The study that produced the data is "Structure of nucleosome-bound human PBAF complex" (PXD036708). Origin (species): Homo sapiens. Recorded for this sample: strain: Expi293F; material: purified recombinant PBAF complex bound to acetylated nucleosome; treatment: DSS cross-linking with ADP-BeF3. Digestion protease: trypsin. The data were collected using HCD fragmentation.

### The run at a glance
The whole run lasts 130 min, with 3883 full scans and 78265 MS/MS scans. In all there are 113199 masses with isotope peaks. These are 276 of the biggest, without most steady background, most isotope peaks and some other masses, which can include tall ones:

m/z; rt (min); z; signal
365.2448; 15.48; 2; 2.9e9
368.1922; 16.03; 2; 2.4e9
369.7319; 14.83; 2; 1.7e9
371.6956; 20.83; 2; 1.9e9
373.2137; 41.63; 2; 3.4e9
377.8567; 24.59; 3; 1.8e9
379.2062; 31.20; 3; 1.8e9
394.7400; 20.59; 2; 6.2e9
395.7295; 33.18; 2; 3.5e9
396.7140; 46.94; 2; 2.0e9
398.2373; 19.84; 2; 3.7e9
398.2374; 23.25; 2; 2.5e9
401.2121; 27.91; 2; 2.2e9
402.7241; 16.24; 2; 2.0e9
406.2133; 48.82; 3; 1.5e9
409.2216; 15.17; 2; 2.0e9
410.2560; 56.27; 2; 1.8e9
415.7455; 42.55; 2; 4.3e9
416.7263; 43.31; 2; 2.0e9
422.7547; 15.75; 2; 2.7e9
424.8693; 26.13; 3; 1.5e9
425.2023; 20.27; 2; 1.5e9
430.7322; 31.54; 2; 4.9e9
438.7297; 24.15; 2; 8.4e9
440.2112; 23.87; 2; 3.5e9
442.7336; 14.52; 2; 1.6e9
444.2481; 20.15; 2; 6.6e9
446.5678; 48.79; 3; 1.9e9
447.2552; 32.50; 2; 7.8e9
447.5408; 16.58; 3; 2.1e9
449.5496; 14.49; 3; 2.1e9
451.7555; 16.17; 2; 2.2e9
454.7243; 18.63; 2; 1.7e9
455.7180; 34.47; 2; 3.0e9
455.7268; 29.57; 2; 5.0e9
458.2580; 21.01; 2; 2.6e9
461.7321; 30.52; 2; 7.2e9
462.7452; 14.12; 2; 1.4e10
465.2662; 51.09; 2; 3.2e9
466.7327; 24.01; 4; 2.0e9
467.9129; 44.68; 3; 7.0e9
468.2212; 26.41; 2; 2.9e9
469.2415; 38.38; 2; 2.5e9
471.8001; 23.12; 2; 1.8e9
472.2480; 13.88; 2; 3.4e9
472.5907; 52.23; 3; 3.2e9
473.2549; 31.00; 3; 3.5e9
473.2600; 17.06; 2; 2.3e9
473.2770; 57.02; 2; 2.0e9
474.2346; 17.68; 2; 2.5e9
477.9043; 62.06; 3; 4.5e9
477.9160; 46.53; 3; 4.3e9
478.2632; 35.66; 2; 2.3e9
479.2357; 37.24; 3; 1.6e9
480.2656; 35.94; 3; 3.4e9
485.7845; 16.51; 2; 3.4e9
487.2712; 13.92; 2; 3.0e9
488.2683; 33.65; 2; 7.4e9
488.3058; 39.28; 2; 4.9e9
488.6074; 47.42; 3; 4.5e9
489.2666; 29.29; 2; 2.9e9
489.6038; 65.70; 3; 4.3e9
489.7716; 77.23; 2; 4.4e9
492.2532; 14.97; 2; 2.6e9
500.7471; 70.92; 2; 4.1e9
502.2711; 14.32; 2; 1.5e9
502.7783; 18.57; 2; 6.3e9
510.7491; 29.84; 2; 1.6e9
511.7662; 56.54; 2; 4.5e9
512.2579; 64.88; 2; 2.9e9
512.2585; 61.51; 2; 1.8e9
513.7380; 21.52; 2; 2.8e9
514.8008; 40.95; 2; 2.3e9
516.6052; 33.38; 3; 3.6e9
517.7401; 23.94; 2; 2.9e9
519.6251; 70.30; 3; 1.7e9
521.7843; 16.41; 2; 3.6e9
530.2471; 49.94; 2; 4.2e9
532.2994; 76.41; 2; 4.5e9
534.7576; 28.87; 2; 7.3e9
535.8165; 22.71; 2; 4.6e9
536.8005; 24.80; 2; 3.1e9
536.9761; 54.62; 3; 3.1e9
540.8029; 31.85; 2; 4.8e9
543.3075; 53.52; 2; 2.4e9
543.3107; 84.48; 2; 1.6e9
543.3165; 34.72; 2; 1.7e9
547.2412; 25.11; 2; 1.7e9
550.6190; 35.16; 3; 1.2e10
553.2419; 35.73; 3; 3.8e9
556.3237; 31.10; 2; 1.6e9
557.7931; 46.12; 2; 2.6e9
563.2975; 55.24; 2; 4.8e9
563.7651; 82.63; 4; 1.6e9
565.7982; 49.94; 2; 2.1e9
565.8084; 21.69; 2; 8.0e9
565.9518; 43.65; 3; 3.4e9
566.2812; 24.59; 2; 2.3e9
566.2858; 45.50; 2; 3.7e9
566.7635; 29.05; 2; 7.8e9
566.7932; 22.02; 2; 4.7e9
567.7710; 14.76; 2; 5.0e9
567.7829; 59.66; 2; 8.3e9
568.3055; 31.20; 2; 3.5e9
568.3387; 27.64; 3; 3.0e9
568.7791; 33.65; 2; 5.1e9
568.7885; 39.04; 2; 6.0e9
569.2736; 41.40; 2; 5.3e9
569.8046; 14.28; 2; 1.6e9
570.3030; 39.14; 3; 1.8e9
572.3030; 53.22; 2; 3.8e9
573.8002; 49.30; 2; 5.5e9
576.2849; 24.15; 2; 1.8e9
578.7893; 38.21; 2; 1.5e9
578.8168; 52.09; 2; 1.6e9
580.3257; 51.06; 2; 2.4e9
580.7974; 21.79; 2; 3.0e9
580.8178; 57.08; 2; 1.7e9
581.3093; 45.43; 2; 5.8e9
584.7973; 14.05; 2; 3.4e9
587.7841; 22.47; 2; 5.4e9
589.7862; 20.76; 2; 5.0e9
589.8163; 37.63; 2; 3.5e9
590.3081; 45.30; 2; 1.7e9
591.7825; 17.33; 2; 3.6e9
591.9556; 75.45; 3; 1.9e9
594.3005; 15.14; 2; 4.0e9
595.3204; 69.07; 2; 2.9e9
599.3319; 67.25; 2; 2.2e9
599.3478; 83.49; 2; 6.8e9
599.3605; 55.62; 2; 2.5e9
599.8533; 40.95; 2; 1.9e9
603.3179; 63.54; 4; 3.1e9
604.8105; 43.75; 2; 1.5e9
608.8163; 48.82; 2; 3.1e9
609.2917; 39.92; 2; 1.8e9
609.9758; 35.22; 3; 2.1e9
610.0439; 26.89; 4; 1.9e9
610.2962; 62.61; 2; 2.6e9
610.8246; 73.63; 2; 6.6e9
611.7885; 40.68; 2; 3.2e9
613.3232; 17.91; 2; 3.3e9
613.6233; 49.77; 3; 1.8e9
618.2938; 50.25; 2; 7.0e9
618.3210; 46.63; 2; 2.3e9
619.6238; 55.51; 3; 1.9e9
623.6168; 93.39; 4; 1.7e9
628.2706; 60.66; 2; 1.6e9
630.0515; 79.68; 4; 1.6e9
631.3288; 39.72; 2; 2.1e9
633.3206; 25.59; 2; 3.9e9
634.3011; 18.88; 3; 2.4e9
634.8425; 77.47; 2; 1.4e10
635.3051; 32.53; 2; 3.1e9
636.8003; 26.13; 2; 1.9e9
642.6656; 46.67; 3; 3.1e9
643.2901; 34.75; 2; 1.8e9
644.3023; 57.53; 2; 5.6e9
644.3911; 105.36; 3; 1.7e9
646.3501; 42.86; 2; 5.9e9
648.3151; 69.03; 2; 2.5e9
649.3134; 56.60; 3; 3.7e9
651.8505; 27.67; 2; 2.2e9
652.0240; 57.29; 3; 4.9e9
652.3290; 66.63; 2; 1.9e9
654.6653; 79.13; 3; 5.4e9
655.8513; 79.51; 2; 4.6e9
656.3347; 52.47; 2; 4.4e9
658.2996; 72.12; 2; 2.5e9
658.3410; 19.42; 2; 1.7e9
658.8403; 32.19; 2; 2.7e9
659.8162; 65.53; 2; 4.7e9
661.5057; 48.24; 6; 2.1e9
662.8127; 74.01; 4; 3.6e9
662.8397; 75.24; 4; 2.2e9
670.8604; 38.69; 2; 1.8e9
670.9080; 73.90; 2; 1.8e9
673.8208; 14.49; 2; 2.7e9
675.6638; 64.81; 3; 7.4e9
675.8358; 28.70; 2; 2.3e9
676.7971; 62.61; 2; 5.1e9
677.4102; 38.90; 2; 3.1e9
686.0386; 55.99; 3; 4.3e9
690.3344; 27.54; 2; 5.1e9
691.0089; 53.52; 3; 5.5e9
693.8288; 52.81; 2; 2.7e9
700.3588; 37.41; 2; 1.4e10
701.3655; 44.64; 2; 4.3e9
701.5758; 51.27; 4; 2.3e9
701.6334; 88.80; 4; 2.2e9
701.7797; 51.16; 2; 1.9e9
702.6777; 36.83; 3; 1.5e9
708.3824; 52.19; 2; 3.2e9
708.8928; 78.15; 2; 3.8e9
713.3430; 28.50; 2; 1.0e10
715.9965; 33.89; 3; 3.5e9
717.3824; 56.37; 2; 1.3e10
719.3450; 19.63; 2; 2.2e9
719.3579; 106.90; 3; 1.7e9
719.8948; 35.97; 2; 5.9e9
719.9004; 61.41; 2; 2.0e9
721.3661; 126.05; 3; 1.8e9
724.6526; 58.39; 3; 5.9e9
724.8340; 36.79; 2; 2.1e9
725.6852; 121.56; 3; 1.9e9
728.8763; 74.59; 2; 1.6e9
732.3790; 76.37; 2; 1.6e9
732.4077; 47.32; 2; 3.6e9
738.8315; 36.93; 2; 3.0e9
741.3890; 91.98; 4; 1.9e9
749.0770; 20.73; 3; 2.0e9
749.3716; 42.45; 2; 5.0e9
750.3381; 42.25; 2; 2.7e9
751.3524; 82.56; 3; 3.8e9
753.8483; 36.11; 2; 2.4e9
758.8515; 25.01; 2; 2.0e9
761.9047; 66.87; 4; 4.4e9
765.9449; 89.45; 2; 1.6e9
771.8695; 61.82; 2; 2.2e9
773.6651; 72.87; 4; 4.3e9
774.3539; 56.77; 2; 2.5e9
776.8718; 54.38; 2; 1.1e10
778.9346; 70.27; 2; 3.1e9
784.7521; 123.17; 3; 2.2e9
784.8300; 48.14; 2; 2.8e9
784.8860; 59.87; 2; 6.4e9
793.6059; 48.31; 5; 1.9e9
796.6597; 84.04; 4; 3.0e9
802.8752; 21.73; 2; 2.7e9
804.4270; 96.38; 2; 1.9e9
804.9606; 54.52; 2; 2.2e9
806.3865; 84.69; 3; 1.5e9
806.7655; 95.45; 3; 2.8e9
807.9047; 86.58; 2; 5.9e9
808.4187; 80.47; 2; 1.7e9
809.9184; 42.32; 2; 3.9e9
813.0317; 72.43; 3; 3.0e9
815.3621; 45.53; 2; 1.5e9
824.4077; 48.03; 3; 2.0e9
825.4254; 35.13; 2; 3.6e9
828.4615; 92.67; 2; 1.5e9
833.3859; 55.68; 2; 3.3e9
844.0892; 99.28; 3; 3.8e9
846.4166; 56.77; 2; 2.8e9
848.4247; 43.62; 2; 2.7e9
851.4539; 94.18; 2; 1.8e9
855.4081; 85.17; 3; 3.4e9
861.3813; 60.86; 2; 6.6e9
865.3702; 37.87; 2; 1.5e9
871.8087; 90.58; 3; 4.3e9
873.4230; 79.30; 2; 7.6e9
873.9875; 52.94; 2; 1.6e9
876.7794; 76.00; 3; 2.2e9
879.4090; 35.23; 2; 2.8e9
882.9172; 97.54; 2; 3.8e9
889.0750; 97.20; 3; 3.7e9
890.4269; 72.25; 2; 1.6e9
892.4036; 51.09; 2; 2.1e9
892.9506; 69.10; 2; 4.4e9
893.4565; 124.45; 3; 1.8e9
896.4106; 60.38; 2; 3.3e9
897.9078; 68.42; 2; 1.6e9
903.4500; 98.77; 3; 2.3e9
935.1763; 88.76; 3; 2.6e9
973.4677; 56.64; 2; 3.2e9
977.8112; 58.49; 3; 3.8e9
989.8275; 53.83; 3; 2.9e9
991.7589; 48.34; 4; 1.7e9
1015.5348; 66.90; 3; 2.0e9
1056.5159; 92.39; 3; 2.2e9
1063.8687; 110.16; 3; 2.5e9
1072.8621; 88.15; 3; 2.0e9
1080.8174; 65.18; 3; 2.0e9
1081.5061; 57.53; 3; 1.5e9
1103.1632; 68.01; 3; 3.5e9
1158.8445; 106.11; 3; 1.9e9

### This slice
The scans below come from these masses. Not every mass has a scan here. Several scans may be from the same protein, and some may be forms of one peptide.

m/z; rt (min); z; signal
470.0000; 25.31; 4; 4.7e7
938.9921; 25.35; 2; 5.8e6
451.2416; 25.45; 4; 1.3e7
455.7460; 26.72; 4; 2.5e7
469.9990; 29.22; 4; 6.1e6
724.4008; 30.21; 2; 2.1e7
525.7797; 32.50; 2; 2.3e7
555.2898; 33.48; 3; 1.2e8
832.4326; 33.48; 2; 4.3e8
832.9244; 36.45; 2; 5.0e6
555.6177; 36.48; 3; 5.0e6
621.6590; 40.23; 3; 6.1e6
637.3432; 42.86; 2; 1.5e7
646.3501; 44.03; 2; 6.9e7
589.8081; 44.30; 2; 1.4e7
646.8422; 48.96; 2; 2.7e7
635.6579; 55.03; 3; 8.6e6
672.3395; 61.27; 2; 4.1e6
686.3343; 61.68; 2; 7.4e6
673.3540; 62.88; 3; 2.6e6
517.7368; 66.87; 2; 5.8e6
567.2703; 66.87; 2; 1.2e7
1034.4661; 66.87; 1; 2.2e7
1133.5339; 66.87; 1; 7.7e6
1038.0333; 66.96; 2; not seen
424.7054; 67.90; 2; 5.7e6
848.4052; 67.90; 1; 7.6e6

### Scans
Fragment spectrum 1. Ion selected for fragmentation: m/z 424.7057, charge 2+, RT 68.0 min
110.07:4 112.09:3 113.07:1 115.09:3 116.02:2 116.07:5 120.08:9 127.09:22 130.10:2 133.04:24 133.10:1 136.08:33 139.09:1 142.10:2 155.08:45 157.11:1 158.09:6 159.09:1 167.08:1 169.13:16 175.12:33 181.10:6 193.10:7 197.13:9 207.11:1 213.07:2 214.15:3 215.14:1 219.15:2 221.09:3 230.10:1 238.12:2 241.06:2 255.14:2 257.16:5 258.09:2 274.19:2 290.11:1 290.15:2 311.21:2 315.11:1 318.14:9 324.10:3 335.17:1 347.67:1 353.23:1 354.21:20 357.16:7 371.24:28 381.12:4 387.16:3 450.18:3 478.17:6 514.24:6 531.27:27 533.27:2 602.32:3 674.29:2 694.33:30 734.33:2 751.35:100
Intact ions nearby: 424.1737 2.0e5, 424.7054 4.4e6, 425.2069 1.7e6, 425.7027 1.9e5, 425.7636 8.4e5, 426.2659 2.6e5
Assignment: PGYC[Carbamidomethyl]PVR
Confidence: 99%
Runners-up: none found
From: Bromodomain-containing protein 7 (BRD7, Q9NPI1)
Fragment matches: 751.35 y6; 155.08 b2; 136.08 imm Y; 175.12 y1; 694.33 y5; 371.24 y3; 531.27 y4; 133.04 imm C(cam); 127.09 a2; 354.21 y3-NH3; 169.13 internal PV-CO; 197.13 internal PV; 318.14 b3; 193.10 internal GY-CO; 357.16 internal C[Carbamidomethyl]PV; 158.09 y1-NH3; 478.17 b4; 514.24 y4-NH3; 257.16 y2-NH3; 381.12 internal GYC[Carbamidomethyl]; 450.18 a4; 112.09 imm R-NH3; 324.10 internal YC[Carbamidomethyl]; 221.09 internal GY; 734.33 y6-NH3; 258.09 internal C[Carbamidomethyl]P; 674.29 b6; 274.19 y2; 290.15 a3; 230.10 internal C[Carbamidomethyl]P-CO; 347.67 y5++; 157.11 y1-H2O; 353.23 y3-H2O

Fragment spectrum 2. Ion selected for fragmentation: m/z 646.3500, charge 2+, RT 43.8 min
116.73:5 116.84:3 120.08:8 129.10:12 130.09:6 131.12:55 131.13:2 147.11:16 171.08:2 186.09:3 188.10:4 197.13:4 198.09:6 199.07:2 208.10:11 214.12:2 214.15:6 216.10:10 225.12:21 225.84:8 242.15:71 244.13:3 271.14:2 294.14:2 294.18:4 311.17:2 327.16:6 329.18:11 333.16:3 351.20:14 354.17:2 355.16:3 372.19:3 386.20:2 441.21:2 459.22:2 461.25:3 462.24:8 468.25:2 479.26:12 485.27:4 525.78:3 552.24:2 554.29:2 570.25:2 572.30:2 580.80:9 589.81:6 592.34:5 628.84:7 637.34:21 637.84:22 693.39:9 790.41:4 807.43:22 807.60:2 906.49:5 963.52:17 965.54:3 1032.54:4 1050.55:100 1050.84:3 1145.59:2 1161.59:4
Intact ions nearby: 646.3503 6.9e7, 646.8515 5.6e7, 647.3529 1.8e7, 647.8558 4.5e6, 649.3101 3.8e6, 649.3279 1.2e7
Assignment: LQSGVNTLQGFK
Confidence: 99%
Runners-up: none found
From: Bromodomain-containing protein 7 (BRD7, Q9NPI1)
Fragment matches: 1050.55 y10; 242.15 b2; 637.84 precursor-NH3++; 807.43 y7; 225.12 b2-NH3; 637.34 precursor-H2O++; 963.52 y9; 147.11 y1; 351.20 y3; 129.10 y1-H2O; 479.26 y4; 329.18 b3; 216.10 internal QS; 693.39 y6; 580.80 y11-H2O++; 462.24 y4-NH3; 120.08 imm F; 589.81 y11++; 130.09 y1-NH3; 198.09 internal QS-H2O; 214.15 a2; 592.34 y5; 906.49 y8; 1161.59 y11-NH3; 294.18 y2; 485.27 b5; 188.10 internal QS-CO; 790.41 y7-NH3; 1032.54 y10-H2O; 372.19 internal QSGV; 461.25 y4-H2O; 244.13 internal SGV; 333.16 internal QGF; 186.09 internal QG; 525.78 y10++; 311.17 b3-H2O; 214.12 internal VN; 1145.59 b11; 386.20 b4; 271.14 internal GVN

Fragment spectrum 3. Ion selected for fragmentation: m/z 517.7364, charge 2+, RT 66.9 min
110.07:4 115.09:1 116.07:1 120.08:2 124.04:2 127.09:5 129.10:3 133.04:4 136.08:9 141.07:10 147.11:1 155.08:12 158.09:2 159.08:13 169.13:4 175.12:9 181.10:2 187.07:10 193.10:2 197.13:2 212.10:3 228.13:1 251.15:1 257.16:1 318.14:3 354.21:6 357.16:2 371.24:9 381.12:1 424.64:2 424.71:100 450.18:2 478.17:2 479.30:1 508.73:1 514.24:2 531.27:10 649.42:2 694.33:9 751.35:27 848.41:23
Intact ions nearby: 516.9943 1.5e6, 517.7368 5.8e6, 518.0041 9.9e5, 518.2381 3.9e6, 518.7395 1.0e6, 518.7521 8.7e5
Against scan 1, the neutral mass is about 186.06 Da heavier. Shared peaks include scan 1's y1, y3, y4, y5 and y6.
Assignment: GEPGYC[Carbamidomethyl]PVR
Confidence: 99%
Runners-up: none found
From: Bromodomain-containing protein 7 (BRD7, Q9NPI1)
Fragment matches: 424.71 y7++; 751.35 y6; 848.41 y7; 159.08 a2; 155.08 internal PG; 187.07 b2; 531.27 y4; 175.12 y1; 694.33 y5; 136.08 imm Y; 371.24 y3; 354.21 y3-NH3; 127.09 internal PG-CO; 133.04 imm C(cam); 169.13 internal PV-CO; 318.14 internal PGY; 197.13 internal PV; 478.17 internal PGYC[Carbamidomethyl]; 514.24 y4-NH3; 357.16 internal C[Carbamidomethyl]PV; 158.09 y1-NH3; 508.73 precursor-H2O++; 257.16 y2-NH3; 381.12 internal GYC[Carbamidomethyl]

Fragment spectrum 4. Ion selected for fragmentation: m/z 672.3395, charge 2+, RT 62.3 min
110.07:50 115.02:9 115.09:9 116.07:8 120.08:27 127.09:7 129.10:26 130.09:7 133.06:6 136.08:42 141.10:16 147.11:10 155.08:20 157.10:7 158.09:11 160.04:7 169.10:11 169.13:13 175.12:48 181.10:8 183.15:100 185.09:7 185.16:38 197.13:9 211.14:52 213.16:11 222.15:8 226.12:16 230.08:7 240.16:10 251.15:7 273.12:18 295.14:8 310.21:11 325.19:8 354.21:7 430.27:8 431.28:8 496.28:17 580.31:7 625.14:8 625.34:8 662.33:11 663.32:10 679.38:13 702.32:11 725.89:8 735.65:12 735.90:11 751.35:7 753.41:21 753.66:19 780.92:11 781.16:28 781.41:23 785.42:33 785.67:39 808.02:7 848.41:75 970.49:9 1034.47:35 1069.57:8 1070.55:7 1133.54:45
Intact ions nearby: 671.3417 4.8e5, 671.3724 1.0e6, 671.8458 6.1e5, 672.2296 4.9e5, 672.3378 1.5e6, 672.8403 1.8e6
Relative to scan 3, this peptide measures about 309.21 Da heavier. Shared peaks include that scan's y1, y6 and y7. Shifted by that mass: scan 3's b2 to 496.28 (b5 here).
Assignment: PIVGEPGYC[Carbamidomethyl]PVR
Confidence: 80%
Runners-up: another sequence or form, 20%
From: Bromodomain-containing protein 7 (BRD7, Q9NPI1), if the peptide is right
Fragment matches: 183.15 a2; 848.41 y7; 211.14 b2; 175.12 y1; 1133.54 y10; 136.08 imm Y; 1034.47 y9; 496.28 b5; 310.21 b3; 158.09 y1-NH3; 751.35 y6; 354.21 y3-NH3

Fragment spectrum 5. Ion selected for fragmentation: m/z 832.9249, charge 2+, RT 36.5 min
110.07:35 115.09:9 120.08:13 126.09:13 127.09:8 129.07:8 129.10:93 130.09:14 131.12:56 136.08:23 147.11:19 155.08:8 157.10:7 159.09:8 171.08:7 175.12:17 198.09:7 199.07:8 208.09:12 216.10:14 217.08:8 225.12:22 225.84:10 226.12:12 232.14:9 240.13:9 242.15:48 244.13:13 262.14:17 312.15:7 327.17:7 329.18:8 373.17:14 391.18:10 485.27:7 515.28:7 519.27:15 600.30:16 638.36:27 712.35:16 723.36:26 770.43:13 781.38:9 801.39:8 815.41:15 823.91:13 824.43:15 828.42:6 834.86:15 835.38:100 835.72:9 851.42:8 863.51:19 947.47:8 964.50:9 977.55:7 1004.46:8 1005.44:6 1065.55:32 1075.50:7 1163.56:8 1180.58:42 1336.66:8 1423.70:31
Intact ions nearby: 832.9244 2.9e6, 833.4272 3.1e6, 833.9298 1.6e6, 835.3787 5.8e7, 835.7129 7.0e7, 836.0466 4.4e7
Compared with scan 2, this peptide measures about 373.15 Da heavier. Recurring here: scan 2's b2, b3, b5 and y1. Moved by the same mass, divided by the ion's charge: scan 2's y7 to 1180.58 (y10 here), y9 to 1336.66 (y12 here), y10 to 1423.70 (y13 here), y10++ to 712.35 (y13++ here).
Assignment: LQSGVN[Deamidated]TLQGFKEDK
Confidence: 99%
Runners-up: none found
From: Bromodomain-containing protein 7 (BRD7, Q9NPI1)
Fragment matches: 129.10 y1-H2O; 242.15 b2; 1180.58 y10; 1065.55 y9; 1423.70 y13; 723.36 y6; 225.12 b2-NH3; 147.11 y1; 262.14 y2; 600.30 b6; 712.35 y13++; 519.27 y4; 216.10 internal QS; 130.09 y1-NH3; 373.17 y3-H2O; 244.13 y2-H2O; 120.08 imm F; 823.91 precursor-H2O++; 391.18 y3; 964.50 y8; 329.18 b3; 217.08 internal N[Deamidated]T; 1163.56 y10-NH3; 1336.66 y12; 199.07 internal N[Deamidated]T-H2O; 947.47 y8-NH3; 851.42 y7; 485.27 b5; 312.15 b3-NH3; 157.10 internal GV; 198.09 internal QS-H2O

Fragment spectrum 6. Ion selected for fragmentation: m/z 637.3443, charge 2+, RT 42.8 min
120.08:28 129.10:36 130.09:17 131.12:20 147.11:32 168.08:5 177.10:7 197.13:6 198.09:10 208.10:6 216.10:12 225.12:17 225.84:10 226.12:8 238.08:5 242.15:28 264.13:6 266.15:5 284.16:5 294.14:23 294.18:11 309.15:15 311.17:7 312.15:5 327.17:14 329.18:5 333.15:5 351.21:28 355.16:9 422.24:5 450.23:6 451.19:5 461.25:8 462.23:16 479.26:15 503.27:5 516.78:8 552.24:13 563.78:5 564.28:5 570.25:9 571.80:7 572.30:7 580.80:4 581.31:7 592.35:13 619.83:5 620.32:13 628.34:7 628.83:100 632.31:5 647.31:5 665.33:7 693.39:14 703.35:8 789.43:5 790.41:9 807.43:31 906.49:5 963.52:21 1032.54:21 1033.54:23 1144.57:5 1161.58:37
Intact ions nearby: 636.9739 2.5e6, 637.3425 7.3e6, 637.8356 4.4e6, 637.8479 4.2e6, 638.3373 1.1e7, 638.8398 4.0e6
Compared with scan 2, this peptide measures about 18.01 Da lighter. The peaks in common include scan 2's y2, y3, y4, y5, y6, y7, y8 and y9. Shifted by that mass, divided by the ion's charge: that scan's b3 to 311.17, y10 to 1032.54, y10++ to 516.78, y11++ to 580.80.
Assignment: LQS[Dehydrated]GVNTLQGFK
Confidence: 90%
Runners-up: none found
From: Bromodomain-containing protein 7 (BRD7, Q9NPI1)
Fragment matches: 628.83 precursor-NH3++; 129.10 y1-H2O; 147.11 y1; 807.43 y7; 242.15 b2; 351.21 y3; 120.08 imm F; 1033.54 y10 13C; 294.14 b3-NH3; 1032.54 y10; 963.52 y9; 225.12 b2-NH3; 130.09 y1-NH3; 462.23 y4-NH3; 479.26 y4; 693.39 y6; 592.35 y5; 216.10 internal NT; 294.18 y2; 198.09 internal QS[Dehydrated]; 790.41 y7-NH3; 461.25 y4-H2O; 516.78 y10++; 226.12 internal S[Dehydrated]GV; 311.17 b3; 572.30 y11-NH3++; 665.33 b7-NH3; 581.31 b6; 571.80 y11-H2O++; 628.34 precursor-H2O++; 450.23 b5-NH3; 564.28 b6-NH3; 906.49 y8; 333.15 internal QGF; 329.18 internal NTL; 789.43 y7-H2O; 580.80 y11++

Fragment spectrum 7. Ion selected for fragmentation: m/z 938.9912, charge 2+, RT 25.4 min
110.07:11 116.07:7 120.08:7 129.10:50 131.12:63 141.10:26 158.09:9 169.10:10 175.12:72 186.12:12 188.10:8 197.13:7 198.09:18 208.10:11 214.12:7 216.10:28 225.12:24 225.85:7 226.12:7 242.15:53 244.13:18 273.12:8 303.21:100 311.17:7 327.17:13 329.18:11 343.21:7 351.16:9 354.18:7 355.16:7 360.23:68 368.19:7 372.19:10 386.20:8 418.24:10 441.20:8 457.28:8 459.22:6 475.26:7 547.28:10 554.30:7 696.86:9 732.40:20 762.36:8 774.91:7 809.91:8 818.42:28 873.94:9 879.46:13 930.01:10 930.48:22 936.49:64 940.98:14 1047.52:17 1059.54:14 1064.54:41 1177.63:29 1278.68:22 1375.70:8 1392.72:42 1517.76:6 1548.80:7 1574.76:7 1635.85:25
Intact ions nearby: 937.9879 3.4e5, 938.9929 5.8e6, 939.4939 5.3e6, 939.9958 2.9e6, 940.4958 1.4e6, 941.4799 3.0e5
Assignment: LQSGVNTLQGFK[Carbamidomethyl]EDKR
Confidence: 40%
Runners-up: LQSGVNTLQGFKEDK[Carbamidomethyl]R, 30%; another sequence or form, 30%
These differ only in where the modification sits.
From: Bromodomain-containing protein 7 (BRD7, Q9NPI1), if the peptide is right
Fragment matches (best match): 303.21 y2; 175.12 y1; 936.49 y7; 242.15 b2; 1392.72 y11; 1064.54 y8; 1177.63 y9; 216.10 internal QS; 818.42 y14++; 1635.85 y14; 225.12 b2-NH3; 1278.68 y10; 930.48 precursor-NH3++; 732.40 y5; 244.13 internal DK; 198.09 internal QS-H2O; 1047.52 y8-NH3; 879.46 y6; 186.12 internal VN-CO; 329.18 b3; 372.19 internal QSGV; 418.24 y3; 547.28 y4; 873.94 y15-NH3++; 158.09 y1-NH3; 696.86 y11++; 1375.70 y11-NH3; 188.10 internal QS-CO; 809.91 y14-NH3++; 386.20 b4; 273.12 internal QSG; 120.08 imm F; 1548.80 y13; 774.91 y13++; 214.12 internal VN; 311.17 b3-H2O; 368.19 b4-H2O; 1574.76 b14

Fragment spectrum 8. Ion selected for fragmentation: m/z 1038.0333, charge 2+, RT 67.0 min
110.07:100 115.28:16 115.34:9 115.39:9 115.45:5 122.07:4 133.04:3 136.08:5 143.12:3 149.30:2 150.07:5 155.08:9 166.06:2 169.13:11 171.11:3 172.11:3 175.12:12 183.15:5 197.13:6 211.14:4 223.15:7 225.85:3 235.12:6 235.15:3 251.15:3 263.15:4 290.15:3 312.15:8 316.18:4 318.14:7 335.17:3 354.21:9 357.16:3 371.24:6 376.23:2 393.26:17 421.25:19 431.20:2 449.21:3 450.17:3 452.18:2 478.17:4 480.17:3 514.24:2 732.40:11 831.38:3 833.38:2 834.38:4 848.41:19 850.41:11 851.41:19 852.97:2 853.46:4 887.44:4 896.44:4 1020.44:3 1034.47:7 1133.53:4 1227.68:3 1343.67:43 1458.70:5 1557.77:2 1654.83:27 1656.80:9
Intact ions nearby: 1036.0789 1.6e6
Relative to scan 3, the neutral mass is about 1040.59 Da heavier. The peaks in common include scan 3's y1, y3 and y7.
Assignment: GLLHPVDPIVGEPGYC[Carbamidomethyl]PVR
Confidence: 99%
Runners-up: none found
From: Bromodomain-containing protein 7 (BRD7, Q9NPI1)
Fragment matches: 110.07 imm H; 1343.67 y12; 1654.83 y15; 421.25 b4; 848.41 y7; 393.26 a4; 175.12 y1; 732.40 b7; 169.13 internal PV-CO; 155.08 internal PG; 354.21 y3-NH3; 312.15 internal PVD; 223.15 internal LH-CO; 318.14 internal PGY; 1034.47 y9; 235.12 internal HP; 197.13 internal PV; 371.24 y3; 136.08 imm Y; 183.15 internal PI-CO; 1458.70 y13; 887.44 y16-H2O++; 478.17 internal PGYC[Carbamidomethyl]; 1133.53 y10; 211.14 internal PI; 896.44 y16++; 831.38 y7-NH3; 143.12 a2; 449.21 internal HPVD; 251.15 internal LH; 171.11 b2; 357.16 internal C[Carbamidomethyl]PV; 133.04 imm C(cam); 514.24 y4-NH3; 1557.77 y14

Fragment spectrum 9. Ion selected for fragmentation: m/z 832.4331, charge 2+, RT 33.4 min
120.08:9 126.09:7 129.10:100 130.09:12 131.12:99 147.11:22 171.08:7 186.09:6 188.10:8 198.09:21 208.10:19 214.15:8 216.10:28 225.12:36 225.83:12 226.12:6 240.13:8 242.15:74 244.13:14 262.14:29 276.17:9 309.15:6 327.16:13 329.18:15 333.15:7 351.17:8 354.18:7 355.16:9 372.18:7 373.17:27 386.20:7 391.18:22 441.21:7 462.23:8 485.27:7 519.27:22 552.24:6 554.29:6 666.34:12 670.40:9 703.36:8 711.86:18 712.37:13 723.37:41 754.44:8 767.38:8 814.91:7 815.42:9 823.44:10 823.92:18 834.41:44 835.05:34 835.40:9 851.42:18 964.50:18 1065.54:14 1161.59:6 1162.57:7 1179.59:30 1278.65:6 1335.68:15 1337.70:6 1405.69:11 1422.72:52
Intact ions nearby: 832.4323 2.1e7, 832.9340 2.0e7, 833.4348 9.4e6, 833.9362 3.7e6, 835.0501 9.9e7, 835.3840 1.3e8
Against scan 5, this peptide measures about 0.98 Da lighter. Shared peaks include that scan's y1, y2, y3, y4, y6, y7, y8 and y9. Moved by the same mass, divided by the ion's charge: scan 5's y10 to 1179.59, y12 to 1335.68, y13 to 1422.72, y13++ to 711.86.
Assignment: LQSGVNTLQGFKEDK
Confidence: 99%
Runners-up: none found
From: Bromodomain-containing protein 7 (BRD7, Q9NPI1)
Fragment matches: 129.10 y1-H2O; 242.15 b2; 1422.72 y13; 723.37 y6; 225.12 b2-NH3; 1179.59 y10; 262.14 y2; 216.10 internal QS; 373.17 y3-H2O; 519.27 y4; 147.11 y1; 391.18 y3; 198.09 internal QS-H2O; 711.86 y13++; 823.92 precursor-NH3++; 851.42 y7; 964.50 y8; 1335.68 y12; 329.18 b3; 244.13 y2-H2O; 1065.54 y9; 130.09 y1-NH3; 666.34 y5; 1405.69 y13-NH3; 823.44 precursor-H2O++; 276.17 internal FK; 120.08 imm F; 767.38 y14-NH3++; 214.15 a2; 462.23 internal GFKE; 188.10 internal QS-CO; 372.18 internal QSGV; 333.15 internal QGF; 1162.57 y10-NH3; 386.20 b4; 485.27 b5; 1278.65 y11; 1161.59 y10-H2O; 186.09 internal QG

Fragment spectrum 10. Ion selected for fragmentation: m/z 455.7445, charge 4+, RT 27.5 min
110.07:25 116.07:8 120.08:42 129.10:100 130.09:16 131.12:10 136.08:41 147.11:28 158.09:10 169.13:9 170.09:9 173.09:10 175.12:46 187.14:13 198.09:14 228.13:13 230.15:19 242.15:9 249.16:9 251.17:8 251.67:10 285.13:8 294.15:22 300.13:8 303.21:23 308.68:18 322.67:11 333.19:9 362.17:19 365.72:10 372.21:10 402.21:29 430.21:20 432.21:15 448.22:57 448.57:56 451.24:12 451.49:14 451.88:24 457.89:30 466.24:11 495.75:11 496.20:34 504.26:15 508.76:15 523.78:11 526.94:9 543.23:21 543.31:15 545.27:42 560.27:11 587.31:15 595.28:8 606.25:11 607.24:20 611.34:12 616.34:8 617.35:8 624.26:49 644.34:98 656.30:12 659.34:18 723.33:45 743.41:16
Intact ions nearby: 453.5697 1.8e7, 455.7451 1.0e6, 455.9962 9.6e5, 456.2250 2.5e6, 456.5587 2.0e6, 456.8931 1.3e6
Assignment: LQSGVNTLQGFKEDKR
Confidence: 90%
Runners-up: none found
From: Bromodomain-containing protein 7 (BRD7, Q9NPI1)
Fragment matches: 175.12 y1; 120.08 imm F; 303.21 y2; 504.26 y8++; 451.49 precursor-NH3++++; 451.24 precursor-H2O++++; 611.34 y10++; 495.75 y8-NH3++; 158.09 y1-NH3; 242.15 b2; 526.94 y14+++
Likely interfering peptide: KFGDPVVQSDM[Oxidation]K (3+), giving 147.11 y1; 294.15 y2; 333.19 b3; 448.22 b4; 545.27 b5; 624.26 y5; 644.34 b6; 723.33 y6; 743.41 b7

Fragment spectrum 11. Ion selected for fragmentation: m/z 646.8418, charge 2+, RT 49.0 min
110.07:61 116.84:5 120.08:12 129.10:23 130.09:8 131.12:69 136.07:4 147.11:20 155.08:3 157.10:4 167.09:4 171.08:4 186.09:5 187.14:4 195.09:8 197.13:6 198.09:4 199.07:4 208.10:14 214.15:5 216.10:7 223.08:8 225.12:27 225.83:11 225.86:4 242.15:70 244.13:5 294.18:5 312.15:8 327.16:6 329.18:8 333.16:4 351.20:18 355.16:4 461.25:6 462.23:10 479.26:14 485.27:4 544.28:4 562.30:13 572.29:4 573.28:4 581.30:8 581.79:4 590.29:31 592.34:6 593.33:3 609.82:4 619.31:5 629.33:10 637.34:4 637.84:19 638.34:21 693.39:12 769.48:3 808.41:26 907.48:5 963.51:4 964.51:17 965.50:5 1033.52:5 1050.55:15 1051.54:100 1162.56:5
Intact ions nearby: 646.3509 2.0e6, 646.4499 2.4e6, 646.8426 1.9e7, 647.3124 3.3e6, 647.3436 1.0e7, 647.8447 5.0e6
Relative to scan 2, this peptide measures about 0.98 Da heavier. The peaks in common include scan 2's b3, b5, y1, y2, y3, y4, y5 and y6. Shifted by that mass: that scan's y7 to 808.41, y8 to 907.48, y9 to 964.51, y10 to 1051.54.
Assignment: LQSGVN[Deamidated]TLQGFK
Confidence: 99%
Runners-up: none found
From: Bromodomain-containing protein 7 (BRD7, Q9NPI1)
Fragment matches: 1051.54 y10; 242.15 b2; 225.12 b2-NH3; 808.41 y7; 129.10 y1-H2O; 638.34 precursor-NH3++; 147.11 y1; 637.84 precursor-H2O++; 351.20 y3; 964.51 y9; 479.26 y4; 693.39 y6; 120.08 imm F; 462.23 y4-NH3; 329.18 b3; 130.09 y1-NH3; 312.15 b3-NH3; 581.30 y11-H2O++; 216.10 internal QS; 592.34 y5; 461.25 y4-H2O; 244.13 internal SGV; 907.48 y8; 214.15 a2; 1162.56 y11-NH3; 294.18 y2; 1033.52 y10-H2O; 186.09 internal QG; 198.09 internal QS-H2O; 485.27 b5; 581.79 y11-NH3++; 333.16 internal QGF; 157.10 internal GV

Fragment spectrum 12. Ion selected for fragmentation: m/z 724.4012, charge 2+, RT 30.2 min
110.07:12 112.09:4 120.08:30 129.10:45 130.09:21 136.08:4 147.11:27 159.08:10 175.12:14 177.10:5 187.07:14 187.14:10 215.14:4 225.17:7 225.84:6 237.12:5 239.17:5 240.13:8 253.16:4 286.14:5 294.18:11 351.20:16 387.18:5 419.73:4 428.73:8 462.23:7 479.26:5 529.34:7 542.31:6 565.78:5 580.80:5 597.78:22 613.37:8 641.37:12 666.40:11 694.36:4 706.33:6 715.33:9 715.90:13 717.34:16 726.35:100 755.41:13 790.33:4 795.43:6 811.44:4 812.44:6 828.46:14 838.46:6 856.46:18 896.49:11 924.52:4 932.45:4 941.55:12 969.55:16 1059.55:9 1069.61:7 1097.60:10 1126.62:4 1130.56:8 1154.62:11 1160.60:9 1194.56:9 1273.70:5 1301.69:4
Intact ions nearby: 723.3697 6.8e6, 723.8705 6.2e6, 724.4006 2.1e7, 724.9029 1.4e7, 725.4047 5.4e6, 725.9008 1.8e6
Relative to scan 2, this peptide measures about 156.10 Da heavier. The peaks in common include that scan's y1, y2, y3 and y4. Moved by the same mass: that scan's b4 to 542.31 (b5 here), b5 to 641.37 (b6 here), b11 to 1301.69 (b12 here).
Assignment: RLQSGVNTLQGFK
Confidence: 99%
Runners-up: none found
From: Bromodomain-containing protein 7 (BRD7, Q9NPI1)
Fragment matches: 129.10 y1-H2O; 120.08 imm F; 147.11 y1; 130.09 y1-NH3; 856.46 b8; 351.20 y3; 969.55 b9; 828.46 a8; 755.41 b7; 715.90 precursor-NH3++; 641.37 b6; 941.55 a9; 294.18 y2; 1154.62 b11; 1097.60 b10; 1160.60 y11-H2O; 613.37 a6; 428.73 b8++; 1069.61 a10; 542.31 b5; 479.26 y4; 1273.70 y12-H2O; 112.09 imm R-NH3; 1126.62 a11; 1301.69 b12; 253.16 b2-NH3; 419.73 b8-H2O++

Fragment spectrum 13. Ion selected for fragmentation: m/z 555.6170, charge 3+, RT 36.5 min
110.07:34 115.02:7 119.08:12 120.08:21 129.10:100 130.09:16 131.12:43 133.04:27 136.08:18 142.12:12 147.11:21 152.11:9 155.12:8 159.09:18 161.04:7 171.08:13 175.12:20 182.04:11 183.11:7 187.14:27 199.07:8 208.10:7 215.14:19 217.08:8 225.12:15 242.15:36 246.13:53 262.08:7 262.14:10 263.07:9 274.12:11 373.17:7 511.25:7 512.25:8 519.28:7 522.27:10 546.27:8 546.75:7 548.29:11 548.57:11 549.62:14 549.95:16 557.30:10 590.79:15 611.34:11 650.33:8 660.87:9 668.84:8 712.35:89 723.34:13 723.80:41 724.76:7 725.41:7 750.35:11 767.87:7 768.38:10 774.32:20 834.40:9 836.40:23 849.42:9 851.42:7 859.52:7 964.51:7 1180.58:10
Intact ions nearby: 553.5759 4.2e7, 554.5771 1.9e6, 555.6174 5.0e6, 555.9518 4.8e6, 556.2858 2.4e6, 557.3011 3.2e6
Same neutral mass as scan 5, at another charge and at about the same time. Recurring here: scan 5's b2, y1, y2, y4, y7, y8, y10 and y13++.
Assignment: LQSGVN[Deamidated]TLQGFKEDK
Confidence: 98%
Runners-up: none found
From: Bromodomain-containing protein 7 (BRD7, Q9NPI1)
Fragment matches: 129.10 y1-H2O; 712.35 y13++; 242.15 b2; 120.08 imm F; 147.11 y1; 130.09 y1-NH3; 549.95 precursor-NH3+++; 225.12 b2-NH3; 590.79 y10++; 549.62 precursor-H2O+++; 1180.58 y10; 262.14 y2; 768.38 y14-NH3++ 13C; 834.40 y7-NH3; 668.84 y12++; 767.87 y14-NH3++; 373.17 y3-H2O; 519.28 y4; 964.51 y8; 851.42 y7

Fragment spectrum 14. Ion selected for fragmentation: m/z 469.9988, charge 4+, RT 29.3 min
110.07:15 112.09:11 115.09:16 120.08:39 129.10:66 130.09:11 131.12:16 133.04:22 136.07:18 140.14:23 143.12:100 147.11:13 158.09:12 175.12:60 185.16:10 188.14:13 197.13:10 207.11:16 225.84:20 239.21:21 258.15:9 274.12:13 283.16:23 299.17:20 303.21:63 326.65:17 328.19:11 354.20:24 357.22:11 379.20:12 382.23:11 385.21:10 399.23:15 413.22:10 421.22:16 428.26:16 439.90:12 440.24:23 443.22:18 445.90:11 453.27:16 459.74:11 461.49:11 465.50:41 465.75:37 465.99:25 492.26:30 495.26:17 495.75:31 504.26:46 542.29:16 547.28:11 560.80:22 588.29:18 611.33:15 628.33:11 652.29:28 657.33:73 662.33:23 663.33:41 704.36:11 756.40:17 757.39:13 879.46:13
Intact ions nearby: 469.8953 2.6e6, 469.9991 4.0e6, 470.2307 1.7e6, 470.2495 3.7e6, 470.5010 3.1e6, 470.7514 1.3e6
Relative to scan 10, the neutral mass is about 57.02 Da heavier. The peaks in common include that scan's y1, y2, y8++ and y10++. Shifted by that mass: that scan's b2 to 299.17.
Assignment: [Carbamidomethyl]-LQSGVNTLQGFKEDKR
Confidence: 70%
Runners-up: another sequence or form, 30%
From: Bromodomain-containing protein 7 (BRD7, Q9NPI1), if the peptide is right
Fragment matches: 143.12 a1; 303.21 y2; 175.12 y1; 504.26 y8++; 465.50 precursor-H2O++++; 120.08 imm F; 465.75 precursor-NH3++++; 495.75 y8-NH3++; 465.99 precursor-NH3++++ 13C; 440.24 y7++; 560.80 y9++; 299.17 b2; 443.22 b4; 495.26 y8-H2O++; 542.29 b5; 611.33 y10++; 757.39 b7; 879.46 y7; 158.09 y1-NH3; 547.28 y4; 112.09 imm R-NH3; 445.90 y11+++

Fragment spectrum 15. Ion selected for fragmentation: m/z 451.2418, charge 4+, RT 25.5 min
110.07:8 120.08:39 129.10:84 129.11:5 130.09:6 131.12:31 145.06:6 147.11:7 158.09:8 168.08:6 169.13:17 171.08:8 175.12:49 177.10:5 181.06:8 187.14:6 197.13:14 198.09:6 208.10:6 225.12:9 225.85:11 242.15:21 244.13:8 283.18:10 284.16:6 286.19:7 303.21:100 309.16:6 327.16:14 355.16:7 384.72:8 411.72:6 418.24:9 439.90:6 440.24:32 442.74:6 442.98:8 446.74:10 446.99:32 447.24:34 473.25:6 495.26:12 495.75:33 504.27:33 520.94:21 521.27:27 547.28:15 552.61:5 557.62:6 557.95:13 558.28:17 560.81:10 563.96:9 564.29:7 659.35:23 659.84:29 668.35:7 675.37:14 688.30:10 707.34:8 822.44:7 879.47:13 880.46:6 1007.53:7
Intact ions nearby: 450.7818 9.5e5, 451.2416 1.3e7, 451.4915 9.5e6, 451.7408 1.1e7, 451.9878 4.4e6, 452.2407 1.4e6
Against scan 10, the neutral mass is about 18.01 Da lighter. The peaks in common include that scan's b2, y1, y2 and y8++. Shifted by that mass, divided by the ion's charge: scan 10's y14+++ to 520.94.
Assignment: LQSGVNT[Dehydrated]LQGFKEDKR
Confidence: 50%
Runners-up: LQS[Dehydrated]GVNTLQGFKEDKR, 35%; another sequence or form, 15%
These differ only in where the modification sits.
From: Bromodomain-containing protein 7 (BRD7, Q9NPI1)
Fragment matches (best match): 303.21 y2; 175.12 y1; 120.08 imm F; 447.24 precursor-NH3++++ 13C; 504.27 y8++; 495.75 y8-NH3++; 440.24 y7++; 446.99 precursor-NH3++++; 521.27 y14+++ 13C; 659.35 y11++; 520.94 y14+++; 242.15 b2; 169.13 internal T[Dehydrated]L-CO; 547.28 y4; 675.37 y5; 197.13 internal T[Dehydrated]L; 879.47 y7; 495.26 y8-H2O++; 446.74 precursor-H2O++++; 560.81 y9++; 225.12 b2-NH3; 418.24 y3; 244.13 internal DK; 158.09 y1-NH3; 822.44 y6; 1007.53 y8; 286.19 y2-NH3; 145.06 internal SG; 198.09 internal NT[Dehydrated]; 439.90 y11+++; 411.72 y6++; 129.11 imm R

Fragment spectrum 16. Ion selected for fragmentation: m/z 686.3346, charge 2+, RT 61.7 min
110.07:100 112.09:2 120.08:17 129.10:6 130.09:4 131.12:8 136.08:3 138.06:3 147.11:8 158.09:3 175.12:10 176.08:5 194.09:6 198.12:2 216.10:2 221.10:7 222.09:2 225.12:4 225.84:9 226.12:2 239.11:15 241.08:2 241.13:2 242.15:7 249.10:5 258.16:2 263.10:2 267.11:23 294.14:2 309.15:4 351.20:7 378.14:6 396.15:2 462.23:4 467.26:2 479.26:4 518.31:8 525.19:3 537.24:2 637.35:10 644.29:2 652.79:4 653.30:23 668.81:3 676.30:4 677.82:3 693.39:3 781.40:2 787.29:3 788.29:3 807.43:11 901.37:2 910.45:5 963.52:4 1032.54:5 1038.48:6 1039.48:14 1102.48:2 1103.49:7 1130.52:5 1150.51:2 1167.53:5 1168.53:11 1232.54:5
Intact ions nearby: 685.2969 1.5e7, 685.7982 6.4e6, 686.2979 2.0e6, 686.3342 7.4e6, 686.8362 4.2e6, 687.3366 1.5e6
Relative to scan 2, this peptide measures about 79.97 Da heavier. Recurring here: scan 2's b2, y1, y3, y4, y6, y7 and y9. Shifted by that mass: scan 2's y10 to 1130.52.
Assignment: LQS[Phospho]GVNTLQGFK
Confidence: 99%
Runners-up: none found
From: Bromodomain-containing protein 7 (BRD7, Q9NPI1)
Fragment matches: 120.08 imm F; 807.43 y7; 637.35 precursor-H3PO4++; 147.11 y1; 351.20 y3; 242.15 b2; 129.10 y1-H2O; 1032.54 y10-H3PO4; 1130.52 y10; 479.26 y4; 963.52 y9; 462.23 y4-NH3; 225.12 b2-NH3; 130.09 y1-NH3; 693.39 y6; 677.82 precursor-NH3++; 467.26 b5-H3PO4

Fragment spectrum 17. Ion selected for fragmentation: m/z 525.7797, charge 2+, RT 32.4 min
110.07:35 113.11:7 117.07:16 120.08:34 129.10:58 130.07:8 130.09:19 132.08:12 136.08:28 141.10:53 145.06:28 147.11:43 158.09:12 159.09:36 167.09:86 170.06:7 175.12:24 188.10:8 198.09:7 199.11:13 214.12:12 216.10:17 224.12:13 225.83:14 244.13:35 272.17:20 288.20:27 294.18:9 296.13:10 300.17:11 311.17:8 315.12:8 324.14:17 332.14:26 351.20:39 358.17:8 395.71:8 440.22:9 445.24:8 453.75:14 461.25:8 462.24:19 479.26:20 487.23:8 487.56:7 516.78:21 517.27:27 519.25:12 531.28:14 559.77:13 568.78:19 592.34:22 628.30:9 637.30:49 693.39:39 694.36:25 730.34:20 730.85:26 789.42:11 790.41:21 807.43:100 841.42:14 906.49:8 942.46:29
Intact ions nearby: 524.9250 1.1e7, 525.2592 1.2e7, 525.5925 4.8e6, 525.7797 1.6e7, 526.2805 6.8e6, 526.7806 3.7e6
Relative to scan 2, this peptide measures about 241.14 Da lighter. The peaks in common include scan 2's y1, y2, y3, y4, y5, y6 and y7. Moved by the same mass: scan 2's b4 to 145.06 (b2 here), b5 to 244.13 (b3 here).
Assignment: SGVNTLQGFK
Confidence: 99%
Runners-up: none found
From: Bromodomain-containing protein 7 (BRD7, Q9NPI1)
Fragment matches: 807.43 y7; 129.10 y1-H2O; 147.11 y1; 693.39 y6; 351.20 y3; 244.13 b3; 120.08 imm F; 145.06 b2; 517.27 precursor-NH3++; 592.34 y5; 790.41 y7-NH3; 516.78 precursor-H2O++; 479.26 y4; 130.09 y1-NH3; 462.24 y4-NH3; 117.07 a2; 453.75 y8++; 789.42 y7-H2O; 294.18 y2; 358.17 b4; 461.25 y4-H2O; 445.24 y8-NH3++; 395.71 y7-NH3++

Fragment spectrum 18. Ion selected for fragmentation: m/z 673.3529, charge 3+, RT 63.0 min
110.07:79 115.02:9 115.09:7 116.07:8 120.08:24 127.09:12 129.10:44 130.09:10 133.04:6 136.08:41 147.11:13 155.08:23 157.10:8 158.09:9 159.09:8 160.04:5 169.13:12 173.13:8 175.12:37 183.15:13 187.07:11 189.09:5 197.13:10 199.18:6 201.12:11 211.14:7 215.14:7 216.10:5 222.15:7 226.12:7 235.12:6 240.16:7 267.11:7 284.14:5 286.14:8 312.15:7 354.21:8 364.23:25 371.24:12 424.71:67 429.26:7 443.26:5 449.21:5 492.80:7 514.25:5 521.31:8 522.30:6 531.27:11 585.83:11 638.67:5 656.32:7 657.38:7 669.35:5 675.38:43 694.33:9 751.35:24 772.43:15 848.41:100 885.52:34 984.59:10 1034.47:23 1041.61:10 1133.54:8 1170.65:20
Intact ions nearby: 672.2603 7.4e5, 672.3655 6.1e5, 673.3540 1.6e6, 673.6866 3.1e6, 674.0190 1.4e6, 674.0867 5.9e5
Relative to scan 8, the neutral mass is about 57.02 Da lighter. The peaks in common include scan 8's y1, y3, y7, y9 and y10. Shifted by that mass: scan 8's b4 to 364.23 (b3 here), b7 to 675.38 (b6 here).
Assignment: LLHPVDPIVGEPGYC[Carbamidomethyl]PVR
Confidence: 99%
Runners-up: none found
From: Bromodomain-containing protein 7 (BRD7, Q9NPI1)
Fragment matches: 848.41 y7; 110.07 imm H; 424.71 y7++; 129.10 internal VG-CO; 675.38 b6; 136.08 imm Y; 175.12 y1; 885.52 b8; 364.23 b3; 751.35 y6; 155.08 internal PG; 1034.47 y9; 1170.65 b11; 772.43 b7; 183.15 internal PI-CO; 127.09 internal PG-CO; 371.24 y3; 169.13 internal PV-CO; 531.27 y4; 585.83 b11++; 187.07 internal GE; 984.59 b9; 197.13 internal PV; 1041.61 b10; 158.09 y1-NH3; 694.33 y5; 1133.54 y10; 521.31 b10++; 286.14 internal VGE; 157.10 internal VG; 354.21 y3-NH3; 492.80 b9++; 312.15 internal PVD; 211.14 internal PI; 133.04 imm C(cam); 199.18 a2; 235.12 internal HP; 443.26 b8++

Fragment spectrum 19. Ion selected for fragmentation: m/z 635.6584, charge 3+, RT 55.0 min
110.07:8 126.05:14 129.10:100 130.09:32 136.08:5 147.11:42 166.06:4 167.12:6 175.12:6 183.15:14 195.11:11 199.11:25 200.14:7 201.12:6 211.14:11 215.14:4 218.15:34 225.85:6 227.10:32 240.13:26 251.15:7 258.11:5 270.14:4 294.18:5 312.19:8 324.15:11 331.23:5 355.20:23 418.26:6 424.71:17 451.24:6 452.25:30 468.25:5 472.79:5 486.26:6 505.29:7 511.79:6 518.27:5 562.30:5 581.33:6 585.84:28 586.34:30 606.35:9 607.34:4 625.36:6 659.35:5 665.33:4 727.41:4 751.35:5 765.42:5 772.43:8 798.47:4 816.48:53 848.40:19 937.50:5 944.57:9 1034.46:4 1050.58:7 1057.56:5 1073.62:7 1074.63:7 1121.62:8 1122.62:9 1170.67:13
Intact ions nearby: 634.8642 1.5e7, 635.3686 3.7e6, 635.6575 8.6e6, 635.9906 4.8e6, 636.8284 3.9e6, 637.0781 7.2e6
Compared with scan 18, the neutral mass is about 113.08 Da lighter. Shared peaks include that scan's y1, y6, y7, y7++ and y9. Shifted by that mass: that scan's b3 to 251.15 (b2 here), b6 to 562.30 (b5 here), b7 to 659.35 (b6 here), b8 to 772.43 (b7 here), b11 to 1057.56 (b10 here).
Assignment: LHPVDPIVGEPGYC[Carbamidomethyl]PVR
Confidence: 90%
Runners-up: none found
From: Bromodomain-containing protein 7 (BRD7, Q9NPI1)
Fragment matches: 848.40 y7; 424.71 y7++; 110.07 imm H; 772.43 b7; 251.15 b2; 175.12 y1; 136.08 imm Y; 751.35 y6; 1057.56 b10; 562.30 b5; 659.35 b6; 1034.46 y9

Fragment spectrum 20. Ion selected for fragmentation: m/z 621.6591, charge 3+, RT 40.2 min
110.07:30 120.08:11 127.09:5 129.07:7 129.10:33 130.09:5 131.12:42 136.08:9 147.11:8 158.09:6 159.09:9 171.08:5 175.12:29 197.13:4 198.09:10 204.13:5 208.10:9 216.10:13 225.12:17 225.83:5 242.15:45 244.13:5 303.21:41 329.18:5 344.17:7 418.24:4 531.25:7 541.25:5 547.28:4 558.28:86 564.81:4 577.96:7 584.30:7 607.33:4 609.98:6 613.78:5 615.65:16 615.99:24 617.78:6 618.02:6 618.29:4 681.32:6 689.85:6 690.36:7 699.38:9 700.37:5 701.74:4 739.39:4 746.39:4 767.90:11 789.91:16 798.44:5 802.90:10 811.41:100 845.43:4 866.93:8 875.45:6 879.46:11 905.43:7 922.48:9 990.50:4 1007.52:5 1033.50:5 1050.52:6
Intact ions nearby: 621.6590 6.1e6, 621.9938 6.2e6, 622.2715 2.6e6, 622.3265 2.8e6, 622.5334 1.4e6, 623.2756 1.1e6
Compared with scan 10, the neutral mass is about 43.01 Da heavier. The peaks in common include scan 10's b2, y1 and y2.
Assignment: LQSGVNTLQGFK[Carbamyl]EDKR
Confidence: 65%
Runners-up: another sequence or form, 35%
From: Bromodomain-containing protein 7 (BRD7, Q9NPI1), if the peptide is right
Fragment matches: 811.41 y14++; 242.15 b2; 303.21 y2; 175.12 y1; 615.99 precursor-NH3+++; 225.12 b2-NH3; 615.65 precursor-H2O+++; 216.10 internal QS; 767.90 y13++; 120.08 imm F; 802.90 y14-NH3++; 198.09 internal QS-H2O; 922.48 y7; 866.93 y15-NH3++; 905.43 y7-NH3; 690.36 y11++ 13C; 689.85 y11++; 1050.52 y8; 158.09 y1-NH3; 875.45 y15++; 244.13 internal DK; 700.37 b7; 1033.50 y8-NH3; 329.18 b3; 418.24 y3; 739.39 y12++; 547.28 y4

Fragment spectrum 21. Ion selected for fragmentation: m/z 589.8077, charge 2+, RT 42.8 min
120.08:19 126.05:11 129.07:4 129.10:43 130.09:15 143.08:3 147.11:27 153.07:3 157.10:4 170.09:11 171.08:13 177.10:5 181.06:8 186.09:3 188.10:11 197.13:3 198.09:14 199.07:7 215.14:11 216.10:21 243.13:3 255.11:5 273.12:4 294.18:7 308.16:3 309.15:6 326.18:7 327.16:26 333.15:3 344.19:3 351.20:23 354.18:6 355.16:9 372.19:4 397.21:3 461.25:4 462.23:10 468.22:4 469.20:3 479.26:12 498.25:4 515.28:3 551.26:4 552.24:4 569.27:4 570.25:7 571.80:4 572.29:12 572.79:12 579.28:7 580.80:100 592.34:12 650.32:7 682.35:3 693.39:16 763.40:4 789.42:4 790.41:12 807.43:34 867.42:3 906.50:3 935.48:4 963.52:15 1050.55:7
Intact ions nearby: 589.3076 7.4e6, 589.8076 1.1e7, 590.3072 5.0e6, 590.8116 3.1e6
Against scan 2, the neutral mass is about 113.08 Da lighter. The peaks in common include scan 2's y3, y4, y5, y6, y7, y8, y9 and y10. Shifted by that mass: that scan's b3 to 216.10 (b2 here), b4 to 273.12 (b3 here), b5 to 372.19 (b4 here).
Assignment: QSGVNTLQGFK
Confidence: 99%
Runners-up: none found
From: Bromodomain-containing protein 7 (BRD7, Q9NPI1)
Fragment matches: 580.80 precursor-H2O++; 129.10 y1-H2O; 807.43 y7; 147.11 y1; 351.20 y3; 216.10 b2; 120.08 imm F; 693.39 y6; 963.52 y9; 130.09 y1-NH3; 198.09 b2-H2O; 479.26 y4; 790.41 y7-NH3; 592.34 y5; 188.10 a2; 215.14 internal TL; 462.23 y4-NH3; 355.16 b4-NH3; 199.07 b2-NH3; 294.18 y2; 570.25 b6-NH3; 1050.55 y10; 354.18 b4-H2O; 255.11 b3-H2O; 569.27 b6-H2O; 461.25 y4-H2O; 468.22 b5-H2O; 372.19 b4; 273.12 b3; 789.42 y7-H2O; 157.10 internal GV; 186.09 internal QG; 197.13 internal TL-H2O; 867.42 b9-H2O; 469.20 b5-NH3; 906.50 y8; 682.35 b7-H2O; 333.15 internal QGF; 344.19 a4

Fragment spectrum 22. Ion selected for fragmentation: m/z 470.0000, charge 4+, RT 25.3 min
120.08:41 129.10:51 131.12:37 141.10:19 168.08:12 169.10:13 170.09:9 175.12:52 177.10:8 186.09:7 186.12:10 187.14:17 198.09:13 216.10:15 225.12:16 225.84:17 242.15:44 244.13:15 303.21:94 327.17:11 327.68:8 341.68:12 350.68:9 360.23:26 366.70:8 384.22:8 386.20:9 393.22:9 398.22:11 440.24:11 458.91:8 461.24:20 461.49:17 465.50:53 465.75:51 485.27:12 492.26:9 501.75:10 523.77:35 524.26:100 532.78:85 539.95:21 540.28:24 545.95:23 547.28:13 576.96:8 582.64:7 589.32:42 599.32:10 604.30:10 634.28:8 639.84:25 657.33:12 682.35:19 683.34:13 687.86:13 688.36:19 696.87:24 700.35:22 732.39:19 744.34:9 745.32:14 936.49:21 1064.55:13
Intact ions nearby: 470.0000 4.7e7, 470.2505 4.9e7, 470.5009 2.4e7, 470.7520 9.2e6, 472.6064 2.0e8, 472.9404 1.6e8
Assignment: LQSGVNTLQGFK[Carbamidomethyl]EDKR
Confidence: 45%
Runners-up: LQSGVNTLQGFKEDK[Carbamidomethyl]R, 10%; LQSGVNTLQGFKE[Carbamidomethyl]DKR, 10%; LQSGVNTLQGFKED[Carbamidomethyl]KR, 5%; another sequence or form, 30%
These differ only in where the modification sits.
From: Bromodomain-containing protein 7 (BRD7, Q9NPI1), if the peptide is right
Fragment matches (best match): 524.26 y8-NH3++; 303.21 y2; 532.78 y8++; 465.50 precursor-H2O++++; 175.12 y1; 465.75 precursor-NH3++++; 242.15 b2; 589.32 y9++; 120.08 imm F; 523.77 y8-H2O++; 639.84 y10++; 696.87 y11++; 545.95 y14+++; 700.35 b7; 936.49 y7; 682.35 b7-H2O; 688.36 y11-NH3++; 732.39 y5; 225.12 b2-NH3; 216.10 internal QS; 244.13 internal DK; 1064.55 y8; 547.28 y4; 683.34 b7-NH3; 687.86 y11-H2O++; 198.09 internal QS-H2O; 485.27 b5; 440.24 y6++; 599.32 b6; 386.20 b4; 393.22 y9+++; 366.70 y5++; 186.09 internal QG

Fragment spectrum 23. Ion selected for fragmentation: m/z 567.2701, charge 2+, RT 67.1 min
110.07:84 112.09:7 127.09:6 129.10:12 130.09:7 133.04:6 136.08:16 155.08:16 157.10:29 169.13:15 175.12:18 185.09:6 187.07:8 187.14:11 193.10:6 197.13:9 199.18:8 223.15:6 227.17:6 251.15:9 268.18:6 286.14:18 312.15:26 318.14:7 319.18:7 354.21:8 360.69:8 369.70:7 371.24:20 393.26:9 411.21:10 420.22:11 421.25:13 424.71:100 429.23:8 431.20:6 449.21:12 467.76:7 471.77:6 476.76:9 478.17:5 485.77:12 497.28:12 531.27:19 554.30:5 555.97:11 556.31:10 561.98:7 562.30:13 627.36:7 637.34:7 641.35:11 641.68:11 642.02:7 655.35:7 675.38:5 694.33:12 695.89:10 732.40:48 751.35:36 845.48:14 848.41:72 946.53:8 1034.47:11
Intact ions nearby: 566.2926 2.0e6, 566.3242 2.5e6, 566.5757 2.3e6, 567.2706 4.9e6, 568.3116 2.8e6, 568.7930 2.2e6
Relative to scan 3, the neutral mass is about 99.07 Da heavier. The two peak together, so the shorter may have broken off the longer in the ion source. Recurring here: scan 3's y1, y3, y4, y5, y6, y7 and y7++. Moved by the same mass: that scan's b2 to 286.14 (b3 here).
Assignment: VGEPGYC[Carbamidomethyl]PVR
Confidence: 99%
Runners-up: none found
From: Bromodomain-containing protein 7 (BRD7, Q9NPI1)
Fragment matches: 424.71 y7++; 848.41 y7; 751.35 y6; 157.10 b2; 371.24 y3; 531.27 y4; 286.14 b3; 175.12 y1; 136.08 imm Y; 129.10 a2; 694.33 y5; 1034.47 y9; 354.21 y3-NH3; 112.09 imm R-NH3; 318.14 internal PGY; 133.04 imm C(cam); 478.17 internal PGYC[Carbamidomethyl]

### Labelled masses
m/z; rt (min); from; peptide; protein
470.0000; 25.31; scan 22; LQSGVNTLQGFK[Carbamidomethyl]EDKR (only a guess); BRD7, if the peptide is right
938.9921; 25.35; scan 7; LQSGVNTLQGFK[Carbamidomethyl]EDKR (only a guess); BRD7, if the peptide is right
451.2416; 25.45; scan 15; LQSGVNT[Dehydrated]LQGFKEDKR (site uncertain); BRD7
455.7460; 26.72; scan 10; LQSGVNTLQGFKEDKR; BRD7
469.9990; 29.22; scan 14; [Carbamidomethyl]-LQSGVNTLQGFKEDKR (uncertain); BRD7, if the peptide is right
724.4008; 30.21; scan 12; RLQSGVNTLQGFK; BRD7
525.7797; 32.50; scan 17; SGVNTLQGFK; BRD7
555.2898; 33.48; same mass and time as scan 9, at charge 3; LQSGVNTLQGFKEDK; BRD7
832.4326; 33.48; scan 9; LQSGVNTLQGFKEDK; BRD7
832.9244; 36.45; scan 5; LQSGVN[Deamidated]TLQGFKEDK; BRD7
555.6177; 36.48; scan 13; LQSGVN[Deamidated]TLQGFKEDK; BRD7
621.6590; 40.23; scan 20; LQSGVNTLQGFK[Carbamyl]EDKR (uncertain); BRD7, if the peptide is right
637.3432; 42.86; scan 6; LQS[Dehydrated]GVNTLQGFK; BRD7
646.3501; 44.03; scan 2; LQSGVNTLQGFK; BRD7
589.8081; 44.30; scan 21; QSGVNTLQGFK; BRD7
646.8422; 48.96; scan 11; LQSGVN[Deamidated]TLQGFK; BRD7
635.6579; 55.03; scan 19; LHPVDPIVGEPGYC[Carbamidomethyl]PVR; BRD7
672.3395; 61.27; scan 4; PIVGEPGYC[Carbamidomethyl]PVR (uncertain); BRD7, if the peptide is right
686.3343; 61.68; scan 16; LQS[Phospho]GVNTLQGFK; BRD7
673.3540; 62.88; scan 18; LLHPVDPIVGEPGYC[Carbamidomethyl]PVR; BRD7
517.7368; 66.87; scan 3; GEPGYC[Carbamidomethyl]PVR; BRD7
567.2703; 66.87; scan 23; VGEPGYC[Carbamidomethyl]PVR; BRD7
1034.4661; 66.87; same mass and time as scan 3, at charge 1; GEPGYC[Carbamidomethyl]PVR; BRD7
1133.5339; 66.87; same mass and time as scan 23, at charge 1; VGEPGYC[Carbamidomethyl]PVR; BRD7
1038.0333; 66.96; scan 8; GLLHPVDPIVGEPGYC[Carbamidomethyl]PVR; BRD7
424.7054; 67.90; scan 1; PGYC[Carbamidomethyl]PVR; BRD7
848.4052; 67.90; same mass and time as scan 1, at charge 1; PGYC[Carbamidomethyl]PVR; BRD7

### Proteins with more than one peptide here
- Scans 1, 2, 3, 5, 6, 8, 9, 10, 11, 12, 13, 15, 16, 17, 18, 19, 21 and 23: 12 peptides of Bromodomain-containing protein 7 (BRD7, Q9NPI1). These scans cover residues 352-370 and 377-393 of its 651 residues. Scans 4, 7, 14, 20 and 22 may belong here too.